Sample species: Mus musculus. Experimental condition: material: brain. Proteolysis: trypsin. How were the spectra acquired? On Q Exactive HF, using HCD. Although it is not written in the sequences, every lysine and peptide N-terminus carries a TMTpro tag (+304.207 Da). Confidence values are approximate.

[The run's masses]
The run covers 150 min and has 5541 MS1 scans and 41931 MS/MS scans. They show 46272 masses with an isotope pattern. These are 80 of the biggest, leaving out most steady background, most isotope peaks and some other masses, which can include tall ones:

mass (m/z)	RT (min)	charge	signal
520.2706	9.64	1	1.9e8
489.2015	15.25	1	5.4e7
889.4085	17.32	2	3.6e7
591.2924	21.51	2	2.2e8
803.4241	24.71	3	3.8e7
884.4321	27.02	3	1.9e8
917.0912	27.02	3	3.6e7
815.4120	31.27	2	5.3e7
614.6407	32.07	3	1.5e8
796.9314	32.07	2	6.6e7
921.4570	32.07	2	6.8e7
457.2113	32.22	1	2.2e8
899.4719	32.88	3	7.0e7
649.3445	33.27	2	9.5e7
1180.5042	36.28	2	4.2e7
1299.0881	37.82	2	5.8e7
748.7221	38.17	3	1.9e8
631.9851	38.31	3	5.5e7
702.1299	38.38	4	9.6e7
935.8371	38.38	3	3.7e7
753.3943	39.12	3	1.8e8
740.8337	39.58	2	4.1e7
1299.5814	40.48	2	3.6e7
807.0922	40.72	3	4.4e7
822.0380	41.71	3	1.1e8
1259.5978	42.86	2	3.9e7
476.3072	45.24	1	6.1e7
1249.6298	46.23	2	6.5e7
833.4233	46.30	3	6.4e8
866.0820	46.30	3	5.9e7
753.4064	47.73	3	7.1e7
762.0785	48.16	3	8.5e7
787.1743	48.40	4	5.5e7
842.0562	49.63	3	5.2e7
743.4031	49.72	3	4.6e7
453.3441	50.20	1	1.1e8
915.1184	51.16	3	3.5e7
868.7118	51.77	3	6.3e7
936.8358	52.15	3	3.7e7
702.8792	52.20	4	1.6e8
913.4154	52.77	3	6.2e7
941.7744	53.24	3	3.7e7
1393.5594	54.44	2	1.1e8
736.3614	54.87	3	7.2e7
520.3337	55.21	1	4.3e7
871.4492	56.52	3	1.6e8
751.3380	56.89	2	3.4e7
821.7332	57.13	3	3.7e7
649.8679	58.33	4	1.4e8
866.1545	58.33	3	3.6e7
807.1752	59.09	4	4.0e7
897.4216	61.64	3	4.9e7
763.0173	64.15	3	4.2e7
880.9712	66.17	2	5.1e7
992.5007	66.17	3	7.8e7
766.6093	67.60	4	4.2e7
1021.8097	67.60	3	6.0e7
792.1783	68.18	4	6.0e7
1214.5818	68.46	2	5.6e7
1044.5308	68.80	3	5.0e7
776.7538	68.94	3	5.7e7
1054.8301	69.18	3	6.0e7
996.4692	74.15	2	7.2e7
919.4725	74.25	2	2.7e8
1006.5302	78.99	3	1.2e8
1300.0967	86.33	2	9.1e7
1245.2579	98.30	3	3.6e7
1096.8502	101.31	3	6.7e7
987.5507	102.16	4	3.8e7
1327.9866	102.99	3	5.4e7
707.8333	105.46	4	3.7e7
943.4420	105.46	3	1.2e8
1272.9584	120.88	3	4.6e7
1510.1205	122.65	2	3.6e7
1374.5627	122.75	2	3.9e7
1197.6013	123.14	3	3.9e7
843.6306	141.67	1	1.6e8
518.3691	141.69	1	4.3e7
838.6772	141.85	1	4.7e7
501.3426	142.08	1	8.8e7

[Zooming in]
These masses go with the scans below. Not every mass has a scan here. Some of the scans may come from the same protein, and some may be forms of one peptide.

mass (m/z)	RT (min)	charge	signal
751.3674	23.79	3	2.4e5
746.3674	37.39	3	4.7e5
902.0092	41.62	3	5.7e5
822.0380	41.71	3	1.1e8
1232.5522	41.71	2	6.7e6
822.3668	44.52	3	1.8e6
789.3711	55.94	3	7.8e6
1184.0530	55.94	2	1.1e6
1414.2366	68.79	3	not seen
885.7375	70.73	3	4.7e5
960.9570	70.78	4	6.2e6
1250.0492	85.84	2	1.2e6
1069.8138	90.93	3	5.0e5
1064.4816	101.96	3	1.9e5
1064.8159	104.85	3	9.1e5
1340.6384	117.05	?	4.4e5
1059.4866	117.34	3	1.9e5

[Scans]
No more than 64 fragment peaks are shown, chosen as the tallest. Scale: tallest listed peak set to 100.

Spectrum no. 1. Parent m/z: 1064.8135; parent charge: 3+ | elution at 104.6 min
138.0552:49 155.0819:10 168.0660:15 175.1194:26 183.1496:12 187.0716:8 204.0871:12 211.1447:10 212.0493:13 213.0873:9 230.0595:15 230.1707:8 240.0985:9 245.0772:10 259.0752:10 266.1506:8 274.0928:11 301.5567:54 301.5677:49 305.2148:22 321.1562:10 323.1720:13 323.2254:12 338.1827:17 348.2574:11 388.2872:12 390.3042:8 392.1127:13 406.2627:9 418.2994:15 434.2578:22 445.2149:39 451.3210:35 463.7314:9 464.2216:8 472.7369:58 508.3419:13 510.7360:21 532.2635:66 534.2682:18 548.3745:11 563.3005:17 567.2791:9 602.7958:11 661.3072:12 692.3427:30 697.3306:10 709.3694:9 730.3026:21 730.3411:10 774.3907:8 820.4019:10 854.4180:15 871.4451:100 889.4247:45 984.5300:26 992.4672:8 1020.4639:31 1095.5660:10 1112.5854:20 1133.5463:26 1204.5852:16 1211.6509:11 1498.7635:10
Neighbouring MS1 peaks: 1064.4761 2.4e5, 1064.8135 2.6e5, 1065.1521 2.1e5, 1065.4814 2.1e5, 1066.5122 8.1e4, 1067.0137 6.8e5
Ion assignments: 175.1194 [y1], 183.1496 [int(LP-CO)], 187.0716 [int(EG)], 211.1447 [int(LP)], 245.0772 [int(ED)], 305.2148 [whole tag], 321.1562 [y2-NH3], 338.1827 [y2], 392.1127 [int(M(ox)ED)], 406.2627 [a1], 434.2578 [b1], 532.2635 [y4], 534.2682 [int(PLEGH)], 563.3005 [b2], 661.3072 [y5], 692.3427 [b3], 697.3306 [int(PLEGHY)], 774.3907 [y6], 820.4019 [b4], 854.4180 [y7-NH3], 871.4451 [y7], 889.4247 [b5-H3PO4], 984.5300 [y8], 1020.4639 [b6-H3PO4], 1095.5660 [y9-NH3], 1112.5854 [y9], 1133.5463 [b7-H3PO4], 1204.5852 [b8-H3PO4], 1211.6509 [y10], 1498.7635 [y13]
Peptide candidates:
  EEEQS(ph)MLAM(ox)EDEGTVQLPLEGHYR via the M+1 peak 0.99

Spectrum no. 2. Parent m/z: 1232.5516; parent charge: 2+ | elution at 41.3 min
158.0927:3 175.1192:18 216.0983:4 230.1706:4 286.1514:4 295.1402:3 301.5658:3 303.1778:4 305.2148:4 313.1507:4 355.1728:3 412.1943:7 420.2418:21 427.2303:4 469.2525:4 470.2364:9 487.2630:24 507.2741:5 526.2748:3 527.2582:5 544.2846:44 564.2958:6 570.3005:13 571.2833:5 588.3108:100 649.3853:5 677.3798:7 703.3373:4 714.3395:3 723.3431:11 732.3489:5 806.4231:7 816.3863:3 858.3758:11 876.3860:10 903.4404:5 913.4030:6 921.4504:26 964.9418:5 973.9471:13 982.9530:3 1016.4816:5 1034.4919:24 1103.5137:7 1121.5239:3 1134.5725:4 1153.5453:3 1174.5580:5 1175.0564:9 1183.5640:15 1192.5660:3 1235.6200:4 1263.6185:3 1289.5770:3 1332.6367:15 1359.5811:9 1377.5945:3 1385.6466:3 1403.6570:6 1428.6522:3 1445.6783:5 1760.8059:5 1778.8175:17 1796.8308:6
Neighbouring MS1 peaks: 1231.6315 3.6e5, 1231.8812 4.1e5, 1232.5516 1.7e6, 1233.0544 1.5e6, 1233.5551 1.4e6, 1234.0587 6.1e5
Ion assignments: 158.0927 [y1-NH3], 175.1192 [y1], 216.0983 [int(SQ)], 286.1514 [y2-NH3], 295.1402 [int(PSQ-H2O)], 303.1778 [y2], 305.2148 [whole tag], 313.1507 [int(PSQ)], 420.2418 [b1], 469.2525 [y4-H2O], 470.2364 [y4-NH3], 487.2630 [y4], 507.2741 [b2], 564.2958 [b3], 570.3005 [y5-H2O], 571.2833 [y5-NH3], 588.3108 [y5], 649.3853 [a4], 677.3798 [b4], 703.3373 [y6], 723.3431 [y13-H3PO4++], 806.4231 [b5], 903.4404 [b6-H2O], 921.4504 [b6], 973.9471 [y18-H3PO4++], 1016.4816 [y9-H2O], 1034.4919 [y9], 1103.5137 [y10-H3PO4], 1134.5725 [b8], 1183.5640 [precursor-H3PO4++], 1235.6200 [a9], 1263.6185 [b9], 1332.6367 [b10-H3PO4], 1445.6783 [y13-H3PO4], 1778.8175 [b14-H3PO4]
Peptide candidates:
  DSGLEDGRES(ph)PSFDTPSQR 0.98

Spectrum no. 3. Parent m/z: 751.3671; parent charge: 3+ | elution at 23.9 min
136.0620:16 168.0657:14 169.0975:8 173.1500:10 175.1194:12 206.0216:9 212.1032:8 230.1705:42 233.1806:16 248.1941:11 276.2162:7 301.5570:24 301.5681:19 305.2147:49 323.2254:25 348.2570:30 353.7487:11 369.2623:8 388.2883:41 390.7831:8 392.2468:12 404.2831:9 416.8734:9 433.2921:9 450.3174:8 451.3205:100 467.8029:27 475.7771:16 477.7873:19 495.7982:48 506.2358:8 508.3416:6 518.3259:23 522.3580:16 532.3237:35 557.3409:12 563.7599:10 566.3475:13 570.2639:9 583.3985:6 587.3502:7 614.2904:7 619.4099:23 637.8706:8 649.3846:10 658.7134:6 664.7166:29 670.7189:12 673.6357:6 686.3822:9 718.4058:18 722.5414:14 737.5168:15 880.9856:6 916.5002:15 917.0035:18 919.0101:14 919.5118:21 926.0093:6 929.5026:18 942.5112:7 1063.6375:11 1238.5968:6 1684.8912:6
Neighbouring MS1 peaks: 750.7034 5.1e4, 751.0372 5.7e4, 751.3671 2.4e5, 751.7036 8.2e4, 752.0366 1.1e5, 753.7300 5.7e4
Ion assignments: 305.2147 [whole tag], 369.2623 [b1++], 433.2921 [b2++], 451.3205 [y1], 467.8029 [b3-H3PO4++], 532.3237 [b4-H3PO4++], 566.3475 [y2], 637.8706 [b6-H3PO4++], 649.3846 [y3-CH4SO], 737.5168 [b1], 1063.6375 [b4-H3PO4]
Peptide candidates:
  KQS(ph)EPNS(ph)M(ox)DK 0.99

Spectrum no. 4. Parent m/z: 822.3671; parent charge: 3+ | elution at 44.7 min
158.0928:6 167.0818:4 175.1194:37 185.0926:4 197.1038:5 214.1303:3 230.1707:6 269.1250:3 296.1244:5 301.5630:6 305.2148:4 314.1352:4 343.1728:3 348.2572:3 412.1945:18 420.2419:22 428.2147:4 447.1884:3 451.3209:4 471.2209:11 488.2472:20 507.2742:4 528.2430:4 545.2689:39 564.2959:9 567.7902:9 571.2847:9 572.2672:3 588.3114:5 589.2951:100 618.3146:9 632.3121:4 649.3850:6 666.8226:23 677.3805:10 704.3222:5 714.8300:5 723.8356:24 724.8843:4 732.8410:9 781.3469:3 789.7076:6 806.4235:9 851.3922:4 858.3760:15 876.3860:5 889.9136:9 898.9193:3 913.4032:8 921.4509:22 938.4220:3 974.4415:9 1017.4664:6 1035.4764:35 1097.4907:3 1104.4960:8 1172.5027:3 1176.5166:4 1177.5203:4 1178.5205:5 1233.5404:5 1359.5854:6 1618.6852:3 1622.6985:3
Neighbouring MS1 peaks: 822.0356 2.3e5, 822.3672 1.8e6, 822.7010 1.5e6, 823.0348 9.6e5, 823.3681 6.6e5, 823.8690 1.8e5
Compared with scan 2, the neutral mass is about 0.99 Da heavier. Shared peaks include that scan's b1, b2, b3, b4, b5, b6 and y1. Moved by the same mass: scan 2's y4 to 488.2472.
Ion assignments: 158.0928 [y1-NH3], 167.0818 [int(SP-H2O)], 175.1194 [y1], 185.0926 [int(SP)], 214.1303 [int(GR)], 296.1244 [int(ESP-H2O)], 305.2148 [whole tag], 314.1352 [int(ESP)], 343.1728 [int(GRE)], 420.2419 [b1], 447.1884 [int(PSFD)], 471.2209 [y4-NH3], 488.2472 [y4], 507.2742 [b2], 564.2959 [b3], 567.7902 [b8++], 571.2847 [y5-H3PO4], 632.3121 [b9++], 649.3850 [a4], 666.8226 [b10-H2O++], 677.3805 [b4], 723.8356 [y13-H3PO4++], 781.3469 [y14-H3PO4++], 789.7076 [precursor-H3PO4+++], 806.4235 [b5], 889.9136 [b14-H2O++], 898.9193 [b14++], 921.4509 [b6], 974.4415 [y18-H3PO4++], 1017.4664 [y9-H3PO4], 1104.4960 [y10-H3PO4], 1233.5404 [y11-H3PO4]
Peptide candidates:
  DSGLEDGRESPSFDT(ph)PSQ(deam)R 0.90

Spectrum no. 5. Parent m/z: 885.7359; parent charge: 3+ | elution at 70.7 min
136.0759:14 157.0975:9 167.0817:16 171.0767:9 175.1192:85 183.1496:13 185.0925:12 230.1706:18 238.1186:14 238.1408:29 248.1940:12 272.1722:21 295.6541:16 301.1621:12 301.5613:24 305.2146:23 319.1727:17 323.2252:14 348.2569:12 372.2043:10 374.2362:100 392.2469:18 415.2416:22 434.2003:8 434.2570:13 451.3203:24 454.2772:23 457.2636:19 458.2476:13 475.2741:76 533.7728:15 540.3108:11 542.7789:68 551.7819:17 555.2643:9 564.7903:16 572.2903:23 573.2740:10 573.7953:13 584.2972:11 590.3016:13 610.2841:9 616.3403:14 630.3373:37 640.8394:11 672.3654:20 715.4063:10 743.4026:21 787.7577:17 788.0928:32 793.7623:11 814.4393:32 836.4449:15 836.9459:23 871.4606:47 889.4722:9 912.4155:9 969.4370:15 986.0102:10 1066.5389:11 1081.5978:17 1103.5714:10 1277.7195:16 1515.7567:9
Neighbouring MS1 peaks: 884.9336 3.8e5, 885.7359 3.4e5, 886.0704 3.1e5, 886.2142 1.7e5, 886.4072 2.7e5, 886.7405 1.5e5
Ion assignments: 175.1192 [y1], 238.1408 [y4++], 295.6541 [y5++], 301.1621 [int(GSR)], 305.2146 [whole tag], 457.2636 [y4-H2O], 458.2476 [y4-NH3], 475.2741 [y4], 542.7789 [y10-H3PO4++], 572.2903 [y5-H2O], 573.2740 [y5-NH3], 590.3016 [y5], 672.3654 [b5-H3PO4], 743.4026 [b6-H3PO4], 814.4393 [b7-H3PO4], 871.4606 [b8-H3PO4], 912.4155 [b7], 969.4370 [b8], 1081.5978 [b10-H3PO4]
Peptide candidates:
  S(ph)PSGGAAGPLLT(ph)PS(ph)QSLDGSRR 0.35
  S(ph)PSGGAAGPLLT(ph)PSQS(ph)LDGSRR 0.25
  SPS(ph)GGAAGPLLT(ph)PS(ph)QSLDGSRR 0.20
  SPS(ph)GGAAGPLLT(ph)PSQS(ph)LDGSRR 0.10
Too few site-determining ions to place the modification firmly.

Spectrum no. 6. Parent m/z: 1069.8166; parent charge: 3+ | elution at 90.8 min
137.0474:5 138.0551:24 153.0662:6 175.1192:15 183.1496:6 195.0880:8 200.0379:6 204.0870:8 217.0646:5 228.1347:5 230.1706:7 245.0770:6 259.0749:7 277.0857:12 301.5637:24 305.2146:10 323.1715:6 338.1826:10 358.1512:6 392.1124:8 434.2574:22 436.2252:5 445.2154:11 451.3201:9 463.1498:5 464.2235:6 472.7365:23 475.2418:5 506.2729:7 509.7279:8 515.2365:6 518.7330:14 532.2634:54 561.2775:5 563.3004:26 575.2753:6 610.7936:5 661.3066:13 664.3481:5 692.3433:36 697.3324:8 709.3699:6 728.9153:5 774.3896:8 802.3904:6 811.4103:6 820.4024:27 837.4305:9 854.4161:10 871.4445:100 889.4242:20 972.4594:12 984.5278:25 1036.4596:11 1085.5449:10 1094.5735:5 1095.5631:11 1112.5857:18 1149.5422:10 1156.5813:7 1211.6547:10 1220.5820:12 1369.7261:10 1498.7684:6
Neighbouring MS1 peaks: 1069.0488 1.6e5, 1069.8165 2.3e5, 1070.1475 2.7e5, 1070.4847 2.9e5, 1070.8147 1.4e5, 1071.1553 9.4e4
Ion assignments: 175.1192 [y1], 195.0880 [int(GH)], 228.1347 [int(VQ)], 245.0770 [int(ED)], 259.0749 [int(M(ox)E-H2O)], 277.0857 [int(M(ox)E)], 305.2146 [whole tag], 338.1826 [y2], 358.1512 [int(GHY)], 392.1124 [int(M(ox)ED)], 434.2574 [b1], 436.2252 [y7++], 463.1498 [int(AM(ox)ED)], 475.2418 [y3], 515.2365 [y4-NH3], 532.2634 [y4], 563.3004 [b2], 661.3066 [y5], 664.3481 [a3], 692.3433 [b3], 697.3324 [int(PLEGHY)], 774.3896 [y6], 802.3904 [b4-H2O], 820.4024 [b4], 854.4161 [y7-NH3], 871.4445 [y7], 889.4242 [b5-H3PO4], 984.5278 [y8], 1036.4596 [b6-H3PO4], 1094.5735 [y9-H2O], 1095.5631 [y9-NH3], 1112.5857 [y9], 1149.5422 [b7-H3PO4], 1211.6547 [y10], 1220.5820 [b8-H3PO4], 1369.7261 [y12], 1498.7684 [y13]
Peptide candidates:
  EEEQS(ph)M(ox)LAM(ox)EDEGTVQLPLEGHYR 0.99

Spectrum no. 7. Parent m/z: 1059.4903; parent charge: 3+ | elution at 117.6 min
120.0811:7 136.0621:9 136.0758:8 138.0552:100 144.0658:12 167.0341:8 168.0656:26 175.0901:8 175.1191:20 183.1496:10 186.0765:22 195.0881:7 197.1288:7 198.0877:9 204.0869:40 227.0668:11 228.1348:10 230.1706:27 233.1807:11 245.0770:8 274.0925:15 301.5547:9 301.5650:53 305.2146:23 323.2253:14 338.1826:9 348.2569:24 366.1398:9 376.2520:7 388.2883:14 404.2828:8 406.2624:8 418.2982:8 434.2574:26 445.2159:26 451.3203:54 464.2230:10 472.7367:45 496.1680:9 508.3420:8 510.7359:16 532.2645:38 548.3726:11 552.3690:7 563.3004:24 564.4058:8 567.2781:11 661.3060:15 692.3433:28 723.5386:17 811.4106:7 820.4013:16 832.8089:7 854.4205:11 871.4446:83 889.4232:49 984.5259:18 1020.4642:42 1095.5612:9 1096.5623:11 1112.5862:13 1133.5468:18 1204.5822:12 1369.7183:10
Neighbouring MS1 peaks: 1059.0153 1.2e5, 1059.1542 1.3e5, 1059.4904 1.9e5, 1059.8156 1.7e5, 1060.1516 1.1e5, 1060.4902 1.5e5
Ion assignments: 136.0758 [imm(Y)], 175.1191 [y1], 305.2146 [whole tag], 338.1826 [y2], 406.2624 [a1], 434.2574 [b1], 532.2645 [y4], 563.3004 [b2], 661.3060 [y5], 692.3433 [b3], 820.4013 [b4], 854.4205 [y7-NH3], 871.4446 [y7], 889.4232 [b5-H3PO4], 984.5259 [y8], 1020.4642 [b6-H3PO4], 1095.5612 [y9-NH3], 1096.5623 [y9-NH3 iso1], 1112.5862 [y9], 1133.5468 [b7-H3PO4], 1204.5822 [b8-H3PO4], 1369.7183 [y12]
Peptide candidates:
  EEEQS(ph)MLAMEDEGTVQLPLEGHYR via the M+1 peak 0.90

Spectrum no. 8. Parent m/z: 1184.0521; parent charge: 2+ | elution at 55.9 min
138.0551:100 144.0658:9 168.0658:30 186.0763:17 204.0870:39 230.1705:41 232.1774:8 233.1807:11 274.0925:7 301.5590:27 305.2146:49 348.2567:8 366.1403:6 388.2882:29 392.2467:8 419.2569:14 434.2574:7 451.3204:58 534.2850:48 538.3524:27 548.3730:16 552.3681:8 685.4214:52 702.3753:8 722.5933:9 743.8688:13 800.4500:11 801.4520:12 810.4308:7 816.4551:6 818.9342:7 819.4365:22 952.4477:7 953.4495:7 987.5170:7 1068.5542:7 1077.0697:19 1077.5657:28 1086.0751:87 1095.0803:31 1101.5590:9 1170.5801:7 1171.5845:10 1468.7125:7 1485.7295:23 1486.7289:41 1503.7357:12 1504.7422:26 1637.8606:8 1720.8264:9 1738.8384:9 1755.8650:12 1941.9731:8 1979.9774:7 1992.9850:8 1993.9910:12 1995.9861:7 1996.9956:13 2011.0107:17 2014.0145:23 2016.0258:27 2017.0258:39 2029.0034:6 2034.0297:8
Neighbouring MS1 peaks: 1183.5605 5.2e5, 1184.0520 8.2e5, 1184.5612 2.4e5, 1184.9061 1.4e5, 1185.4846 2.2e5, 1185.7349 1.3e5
Ion assignments: 305.2146 [whole tag], 419.2569 [b1], 451.3204 [y1], 534.2850 [b2], 538.3524 [y2], 685.4214 [y3], 702.3753 [b4-H3PO4], 800.4500 [y4], 801.4520 [y4 iso1], 987.5170 [b6-H3PO4], 1101.5590 [b7-H3PO4]
Peptide candidates:
  NDVS(ph)RENST(ph)VDFSK via the M+1 peak 0.50
  NDVS(ph)RENS(ph)TVDFSK via the M+1 peak 0.45
Too few site-determining ions to place the modification firmly.

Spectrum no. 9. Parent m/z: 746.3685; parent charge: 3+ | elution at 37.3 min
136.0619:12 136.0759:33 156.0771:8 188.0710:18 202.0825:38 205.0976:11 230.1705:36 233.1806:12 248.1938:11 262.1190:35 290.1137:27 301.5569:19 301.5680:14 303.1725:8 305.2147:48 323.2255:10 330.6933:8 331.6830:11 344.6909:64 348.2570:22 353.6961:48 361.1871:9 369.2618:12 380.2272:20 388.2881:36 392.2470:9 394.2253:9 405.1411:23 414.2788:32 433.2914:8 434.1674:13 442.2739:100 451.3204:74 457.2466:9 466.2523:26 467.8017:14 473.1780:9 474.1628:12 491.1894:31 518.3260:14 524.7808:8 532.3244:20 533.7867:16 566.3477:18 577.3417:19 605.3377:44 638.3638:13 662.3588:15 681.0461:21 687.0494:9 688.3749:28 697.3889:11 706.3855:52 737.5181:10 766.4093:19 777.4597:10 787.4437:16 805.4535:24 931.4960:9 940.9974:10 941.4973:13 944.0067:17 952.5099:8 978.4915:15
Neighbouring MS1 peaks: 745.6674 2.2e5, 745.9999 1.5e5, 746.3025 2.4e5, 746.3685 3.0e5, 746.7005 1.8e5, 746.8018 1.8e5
Against scan 3, this peptide measures about 15.00 Da lighter. The peaks in common include scan 3's b1, b1++, b2++, y1 and y2.
Ion assignments: 305.2147 [whole tag], 369.2618 [b1++], 433.2914 [b2++], 451.3204 [y1], 467.8017 [b3-H3PO4++], 532.3244 [b4-H3PO4++], 566.3477 [y2], 638.3638 [b6-H3PO4++], 697.3889 [y3], 737.5181 [b1], 766.4093 [y4-H3PO4], 978.4915 [y6-H3PO4]
Peptide candidates:
  KQS(ph)EPN(deam)S(ph)MDK 0.80
  KQS(ph)EPNS(ph)MDK via the M+1 peak 0.05
Deamidation and a 13C precursor both add about 1 Da.

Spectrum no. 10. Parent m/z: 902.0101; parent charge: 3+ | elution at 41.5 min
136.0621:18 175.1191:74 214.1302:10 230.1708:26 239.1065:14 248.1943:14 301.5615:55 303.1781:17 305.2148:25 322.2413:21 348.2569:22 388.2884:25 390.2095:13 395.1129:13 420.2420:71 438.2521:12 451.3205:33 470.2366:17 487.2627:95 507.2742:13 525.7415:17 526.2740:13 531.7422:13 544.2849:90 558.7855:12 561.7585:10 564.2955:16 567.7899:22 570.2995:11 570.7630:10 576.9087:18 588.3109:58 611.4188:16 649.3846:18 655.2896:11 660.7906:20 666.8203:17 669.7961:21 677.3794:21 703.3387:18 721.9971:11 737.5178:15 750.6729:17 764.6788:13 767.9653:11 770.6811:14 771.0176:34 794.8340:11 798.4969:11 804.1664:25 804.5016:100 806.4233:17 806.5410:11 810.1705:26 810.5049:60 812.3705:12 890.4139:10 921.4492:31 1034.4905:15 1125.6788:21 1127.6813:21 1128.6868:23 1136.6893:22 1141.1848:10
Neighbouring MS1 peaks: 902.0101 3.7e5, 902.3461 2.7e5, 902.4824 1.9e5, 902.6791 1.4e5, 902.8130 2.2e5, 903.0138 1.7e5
Ion assignments: none made
Peptide candidates: no peptide assigned

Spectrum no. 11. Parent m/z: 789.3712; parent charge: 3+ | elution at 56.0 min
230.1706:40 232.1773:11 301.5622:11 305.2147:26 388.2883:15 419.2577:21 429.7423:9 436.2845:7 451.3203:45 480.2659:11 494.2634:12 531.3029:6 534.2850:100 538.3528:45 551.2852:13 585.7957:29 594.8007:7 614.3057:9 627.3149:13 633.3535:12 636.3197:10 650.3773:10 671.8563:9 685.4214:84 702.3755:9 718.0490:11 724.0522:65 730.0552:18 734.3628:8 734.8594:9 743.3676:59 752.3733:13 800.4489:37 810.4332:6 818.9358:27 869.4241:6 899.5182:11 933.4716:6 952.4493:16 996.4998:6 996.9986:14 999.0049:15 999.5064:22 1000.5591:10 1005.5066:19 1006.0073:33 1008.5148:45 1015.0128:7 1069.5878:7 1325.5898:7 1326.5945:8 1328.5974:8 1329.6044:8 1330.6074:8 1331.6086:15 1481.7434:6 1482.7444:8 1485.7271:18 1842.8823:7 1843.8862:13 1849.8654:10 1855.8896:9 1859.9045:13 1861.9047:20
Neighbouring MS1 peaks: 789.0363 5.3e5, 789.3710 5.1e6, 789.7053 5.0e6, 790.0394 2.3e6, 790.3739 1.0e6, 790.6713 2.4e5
Ion assignments: 305.2147 [whole tag], 419.2577 [b1], 429.7423 [b5-H3PO4++], 451.3203 [y1], 494.2634 [b6-H3PO4++], 534.2850 [b2], 538.3528 [y2], 551.2852 [b7-H3PO4++], 633.3535 [b3], 685.4214 [y3], 702.3755 [b4-H3PO4], 800.4489 [y4], 899.5182 [y5], 1000.5591 [y6], 1069.5878 [y7-H3PO4], 1849.8654 [y13-H3PO4]
Peptide candidates:
  NDVS(ph)RENS(ph)TVDFSK 0.50
  NDVS(ph)RENST(ph)VDFSK 0.45
Too few site-determining ions to place the modification firmly.

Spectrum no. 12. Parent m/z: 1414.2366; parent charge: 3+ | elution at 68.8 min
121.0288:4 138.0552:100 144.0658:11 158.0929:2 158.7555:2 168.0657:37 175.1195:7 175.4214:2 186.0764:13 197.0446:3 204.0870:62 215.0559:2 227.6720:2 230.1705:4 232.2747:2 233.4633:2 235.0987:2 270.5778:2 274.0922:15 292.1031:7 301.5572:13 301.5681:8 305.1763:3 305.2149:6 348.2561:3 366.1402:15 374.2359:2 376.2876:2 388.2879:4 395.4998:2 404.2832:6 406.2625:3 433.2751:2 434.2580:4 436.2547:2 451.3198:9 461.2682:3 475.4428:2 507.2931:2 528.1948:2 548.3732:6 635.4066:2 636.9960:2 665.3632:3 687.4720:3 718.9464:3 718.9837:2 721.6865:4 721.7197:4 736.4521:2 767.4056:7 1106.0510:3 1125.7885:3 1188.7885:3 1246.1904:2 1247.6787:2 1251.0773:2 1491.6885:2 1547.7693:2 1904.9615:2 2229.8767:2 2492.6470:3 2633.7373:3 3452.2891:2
Ion assignments: none made
Peptide candidates: no reliable match

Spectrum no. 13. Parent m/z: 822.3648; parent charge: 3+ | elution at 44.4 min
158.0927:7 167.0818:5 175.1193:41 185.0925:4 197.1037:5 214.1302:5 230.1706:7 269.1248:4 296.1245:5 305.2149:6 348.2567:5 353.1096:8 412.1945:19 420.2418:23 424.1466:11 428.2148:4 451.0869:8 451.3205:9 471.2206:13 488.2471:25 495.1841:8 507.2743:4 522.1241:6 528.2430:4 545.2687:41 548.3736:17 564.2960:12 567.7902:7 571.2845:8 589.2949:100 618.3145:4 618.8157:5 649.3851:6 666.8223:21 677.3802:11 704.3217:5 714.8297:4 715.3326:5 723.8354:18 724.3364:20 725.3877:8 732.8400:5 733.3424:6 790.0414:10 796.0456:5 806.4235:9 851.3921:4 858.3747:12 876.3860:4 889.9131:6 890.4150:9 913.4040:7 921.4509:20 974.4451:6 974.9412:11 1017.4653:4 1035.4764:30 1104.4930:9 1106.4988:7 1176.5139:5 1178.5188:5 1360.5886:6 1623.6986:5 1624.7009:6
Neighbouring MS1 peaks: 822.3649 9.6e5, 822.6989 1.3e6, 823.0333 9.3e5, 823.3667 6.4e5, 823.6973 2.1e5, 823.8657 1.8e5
Same precursor as scan 4 and at about the same time. The peaks in common include scan 4's b2, b3, b4, b5, b6, b8++, y1 and y4.
Ion assignments: 158.0927 [y1-NH3], 175.1193 [y1], 305.2149 [whole tag], 420.2418 [b1], 471.2206 [y4-NH3], 488.2471 [y4], 507.2743 [b2], 564.2960 [b3], 567.7902 [b8++], 571.2845 [y5-H3PO4], 649.3851 [a4], 666.8223 [b10-H2O++], 677.3802 [b4], 723.8354 [y13-H3PO4++], 724.3364 [y13-H3PO4++ iso1], 806.4235 [b5], 889.9131 [b14-H2O++], 890.4150 [b14-H2O++ iso1], 921.4509 [b6], 974.4451 [y18-H3PO4++], 974.9412 [y18-H3PO4++ iso1], 1017.4653 [y9-H3PO4], 1104.4930 [y10-H3PO4]
Peptide candidates:
  DSGLEDGRESPSFDT(ph)PSQ(deam)R 0.65
  another sequence or form 0.35

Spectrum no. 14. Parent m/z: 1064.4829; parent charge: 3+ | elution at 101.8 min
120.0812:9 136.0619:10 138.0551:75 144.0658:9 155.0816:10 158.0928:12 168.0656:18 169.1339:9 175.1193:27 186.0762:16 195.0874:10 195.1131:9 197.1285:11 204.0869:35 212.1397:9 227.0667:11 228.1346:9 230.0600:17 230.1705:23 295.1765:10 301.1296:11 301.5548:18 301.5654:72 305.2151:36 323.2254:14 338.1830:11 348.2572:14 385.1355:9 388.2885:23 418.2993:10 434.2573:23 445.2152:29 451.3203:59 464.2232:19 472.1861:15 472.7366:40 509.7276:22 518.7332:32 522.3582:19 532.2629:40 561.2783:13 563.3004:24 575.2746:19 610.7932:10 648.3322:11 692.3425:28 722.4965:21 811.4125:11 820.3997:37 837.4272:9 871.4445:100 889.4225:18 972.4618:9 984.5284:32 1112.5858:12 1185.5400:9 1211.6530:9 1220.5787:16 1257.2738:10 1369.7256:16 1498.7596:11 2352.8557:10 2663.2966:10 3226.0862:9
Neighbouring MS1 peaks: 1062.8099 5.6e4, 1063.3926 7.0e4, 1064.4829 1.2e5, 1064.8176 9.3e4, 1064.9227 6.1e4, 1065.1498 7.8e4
Compared with scan 6, this peptide measures about 16.00 Da lighter. Recurring here: scan 6's y2, y4, y7, y8, y9, y10, y12 and y13.
Ion assignments: 158.0928 [y1-NH3], 175.1193 [y1], 305.2151 [whole tag], 338.1830 [y2], 434.2573 [b1], 445.2152 [int(LAME)], 532.2629 [y4], 563.3004 [b2], 692.3425 [b3], 820.3997 [b4], 871.4445 [y7], 889.4225 [b5-H3PO4], 984.5284 [y8], 1112.5858 [y9], 1211.6530 [y10], 1220.5787 [b8-H3PO4], 1369.7256 [y12], 1498.7596 [y13]
Peptide candidates:
  EEEQS(ph)M(ox)LAMEDEGTVQLPLEGHYR 0.99

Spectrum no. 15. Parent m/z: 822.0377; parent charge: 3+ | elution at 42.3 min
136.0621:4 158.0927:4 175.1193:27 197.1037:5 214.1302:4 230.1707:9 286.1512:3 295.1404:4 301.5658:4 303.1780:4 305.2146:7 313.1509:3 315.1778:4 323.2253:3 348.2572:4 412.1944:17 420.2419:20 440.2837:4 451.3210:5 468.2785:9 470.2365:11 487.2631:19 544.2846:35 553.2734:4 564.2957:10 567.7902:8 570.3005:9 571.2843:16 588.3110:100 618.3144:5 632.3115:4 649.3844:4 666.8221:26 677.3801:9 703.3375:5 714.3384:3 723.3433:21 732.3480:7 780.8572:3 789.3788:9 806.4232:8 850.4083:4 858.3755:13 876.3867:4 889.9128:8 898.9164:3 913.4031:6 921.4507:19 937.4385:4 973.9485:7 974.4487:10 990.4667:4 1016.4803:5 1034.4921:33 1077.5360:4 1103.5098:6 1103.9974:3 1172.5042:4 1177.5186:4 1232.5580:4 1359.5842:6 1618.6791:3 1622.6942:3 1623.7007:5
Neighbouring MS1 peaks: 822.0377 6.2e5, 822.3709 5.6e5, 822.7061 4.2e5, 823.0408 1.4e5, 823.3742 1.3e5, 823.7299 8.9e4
The same neutral mass as scan 2, in a different charge state. Shared peaks include that scan's b5, b6, y1, y2, y4, y5, y6 and y9.
Ion assignments: 158.0927 [y1-NH3], 175.1193 [y1], 214.1302 [int(GR)], 286.1512 [y2-NH3], 295.1404 [int(PSQ-H2O)], 303.1780 [y2], 305.2146 [whole tag], 313.1509 [int(PSQ)], 420.2419 [b1], 470.2365 [y4-NH3], 487.2631 [y4], 564.2957 [b3], 567.7902 [b8++], 570.3005 [y5-H2O], 571.2843 [y5-NH3], 588.3110 [y5], 632.3115 [b9++], 649.3844 [a4], 666.8221 [b10-H3PO4++], 677.3801 [b4], 703.3375 [y6], 723.3433 [y13-H3PO4++], 780.8572 [y14-H3PO4++], 789.3788 [precursor-H3PO4+++], 806.4232 [b5], 850.4083 [y7], 889.9128 [b14-H3PO4++], 921.4507 [b6], 937.4385 [y8], 973.9485 [y18-H3PO4++], 974.4487 [y18-H3PO4++ iso1], 1016.4803 [y9-H2O], 1034.4921 [y9], 1103.5098 [y10-H3PO4], 1232.5580 [y11-H3PO4]
Peptide candidates:
  DSGLEDGRES(ph)PSFDTPSQR 0.99

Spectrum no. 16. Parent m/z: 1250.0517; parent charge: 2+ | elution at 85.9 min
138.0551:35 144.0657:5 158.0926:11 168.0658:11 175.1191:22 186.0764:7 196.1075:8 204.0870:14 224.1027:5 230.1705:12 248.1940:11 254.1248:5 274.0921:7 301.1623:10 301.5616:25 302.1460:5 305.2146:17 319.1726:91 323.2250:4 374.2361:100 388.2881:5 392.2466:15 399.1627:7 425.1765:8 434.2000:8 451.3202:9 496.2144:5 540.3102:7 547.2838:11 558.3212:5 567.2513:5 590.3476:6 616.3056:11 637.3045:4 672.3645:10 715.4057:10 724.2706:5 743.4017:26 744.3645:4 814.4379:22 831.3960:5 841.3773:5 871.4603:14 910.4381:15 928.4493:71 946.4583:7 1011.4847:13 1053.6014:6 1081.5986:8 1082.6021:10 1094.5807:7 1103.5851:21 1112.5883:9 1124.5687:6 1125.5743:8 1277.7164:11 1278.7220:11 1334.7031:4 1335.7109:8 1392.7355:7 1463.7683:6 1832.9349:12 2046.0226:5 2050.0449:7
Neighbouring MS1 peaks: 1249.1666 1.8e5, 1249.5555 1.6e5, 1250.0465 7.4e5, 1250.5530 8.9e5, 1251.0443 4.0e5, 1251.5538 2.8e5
Ion assignments: 158.0926 [y1-NH3], 175.1191 [y1], 301.1623 [y3-H2O], 302.1460 [y3-NH3], 305.2146 [whole tag], 319.1726 [y3], 392.2466 [b1], 434.2000 [y4], 547.2838 [y5], 558.3212 [b3-H3PO4], 616.3056 [y6-H3PO4], 672.3645 [b5-H3PO4], 743.4017 [b6-H3PO4], 744.3645 [y7-H3PO4], 814.4379 [b7-H3PO4], 831.3960 [y8-H3PO4], 841.3773 [b6], 871.4603 [b8-H3PO4], 928.4493 [y9-H3PO4], 1081.5986 [b10-H3PO4], 1082.6021 [b10-H3PO4 iso1]
Peptide candidates:
  SPS(ph)GGAAGPLLT(ph)PSQS(ph)LDGSR 0.65
  S(ph)PSGGAAGPLLT(ph)PSQS(ph)LDGSR 0.30
Too few site-determining ions to place the modification firmly.

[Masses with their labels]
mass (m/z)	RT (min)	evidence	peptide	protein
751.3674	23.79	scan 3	KQS(ph)EPNS(ph)M(ox)DK	Slc4a10
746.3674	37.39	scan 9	KQS(ph)EPN(deam)S(ph)MDK (uncertain)	Slc4a10
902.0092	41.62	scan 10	not assigned	-
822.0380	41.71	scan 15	DSGLEDGRES(ph)PSFDTPSQR	Slc4a10
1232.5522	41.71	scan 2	DSGLEDGRES(ph)PSFDTPSQR	Slc4a10
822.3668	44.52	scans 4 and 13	DSGLEDGRESPSFDT(ph)PSQ(deam)R	Slc4a10
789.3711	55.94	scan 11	NDVS(ph)RENS(ph)TVDFSK (site uncertain)	Slc4a10
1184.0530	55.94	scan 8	NDVS(ph)RENST(ph)VDFSK via the M+1 peak (site uncertain)	Slc4a10
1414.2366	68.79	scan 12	not assigned	-
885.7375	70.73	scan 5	S(ph)PSGGAAGPLLT(ph)PS(ph)QSLDGSRR (site uncertain)	Kctd12
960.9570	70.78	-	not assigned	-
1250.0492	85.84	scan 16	SPS(ph)GGAAGPLLT(ph)PSQS(ph)LDGSR (site uncertain)	Kctd12
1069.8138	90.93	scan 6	EEEQS(ph)M(ox)LAM(ox)EDEGTVQLPLEGHYR	Slc4a10
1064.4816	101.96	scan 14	EEEQS(ph)M(ox)LAMEDEGTVQLPLEGHYR	Slc4a10
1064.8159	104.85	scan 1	EEEQS(ph)MLAM(ox)EDEGTVQLPLEGHYR via the M+1 peak	Slc4a10
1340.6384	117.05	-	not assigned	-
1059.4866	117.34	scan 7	EEEQS(ph)MLAMEDEGTVQLPLEGHYR via the M+1 peak	Slc4a10

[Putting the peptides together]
- Scans 1, 2, 3, 4, 6, 7, 8, 9, 11, 14 and 15: 4 peptides of Sodium-driven chloride bicarbonate exchanger (Slc4a10, Q5DTL9). These scans cover residues 80-98, 245-254, 273-286 and 1053-1076 of its 1118 residues. Scan 13 may belong here too.
- Scans 5 and 16: 2 peptides of BTB/POZ domain-containing protein KCTD12 (Kctd12, Q6WVG3). These scans cover residues 187-208 of its 327 residues.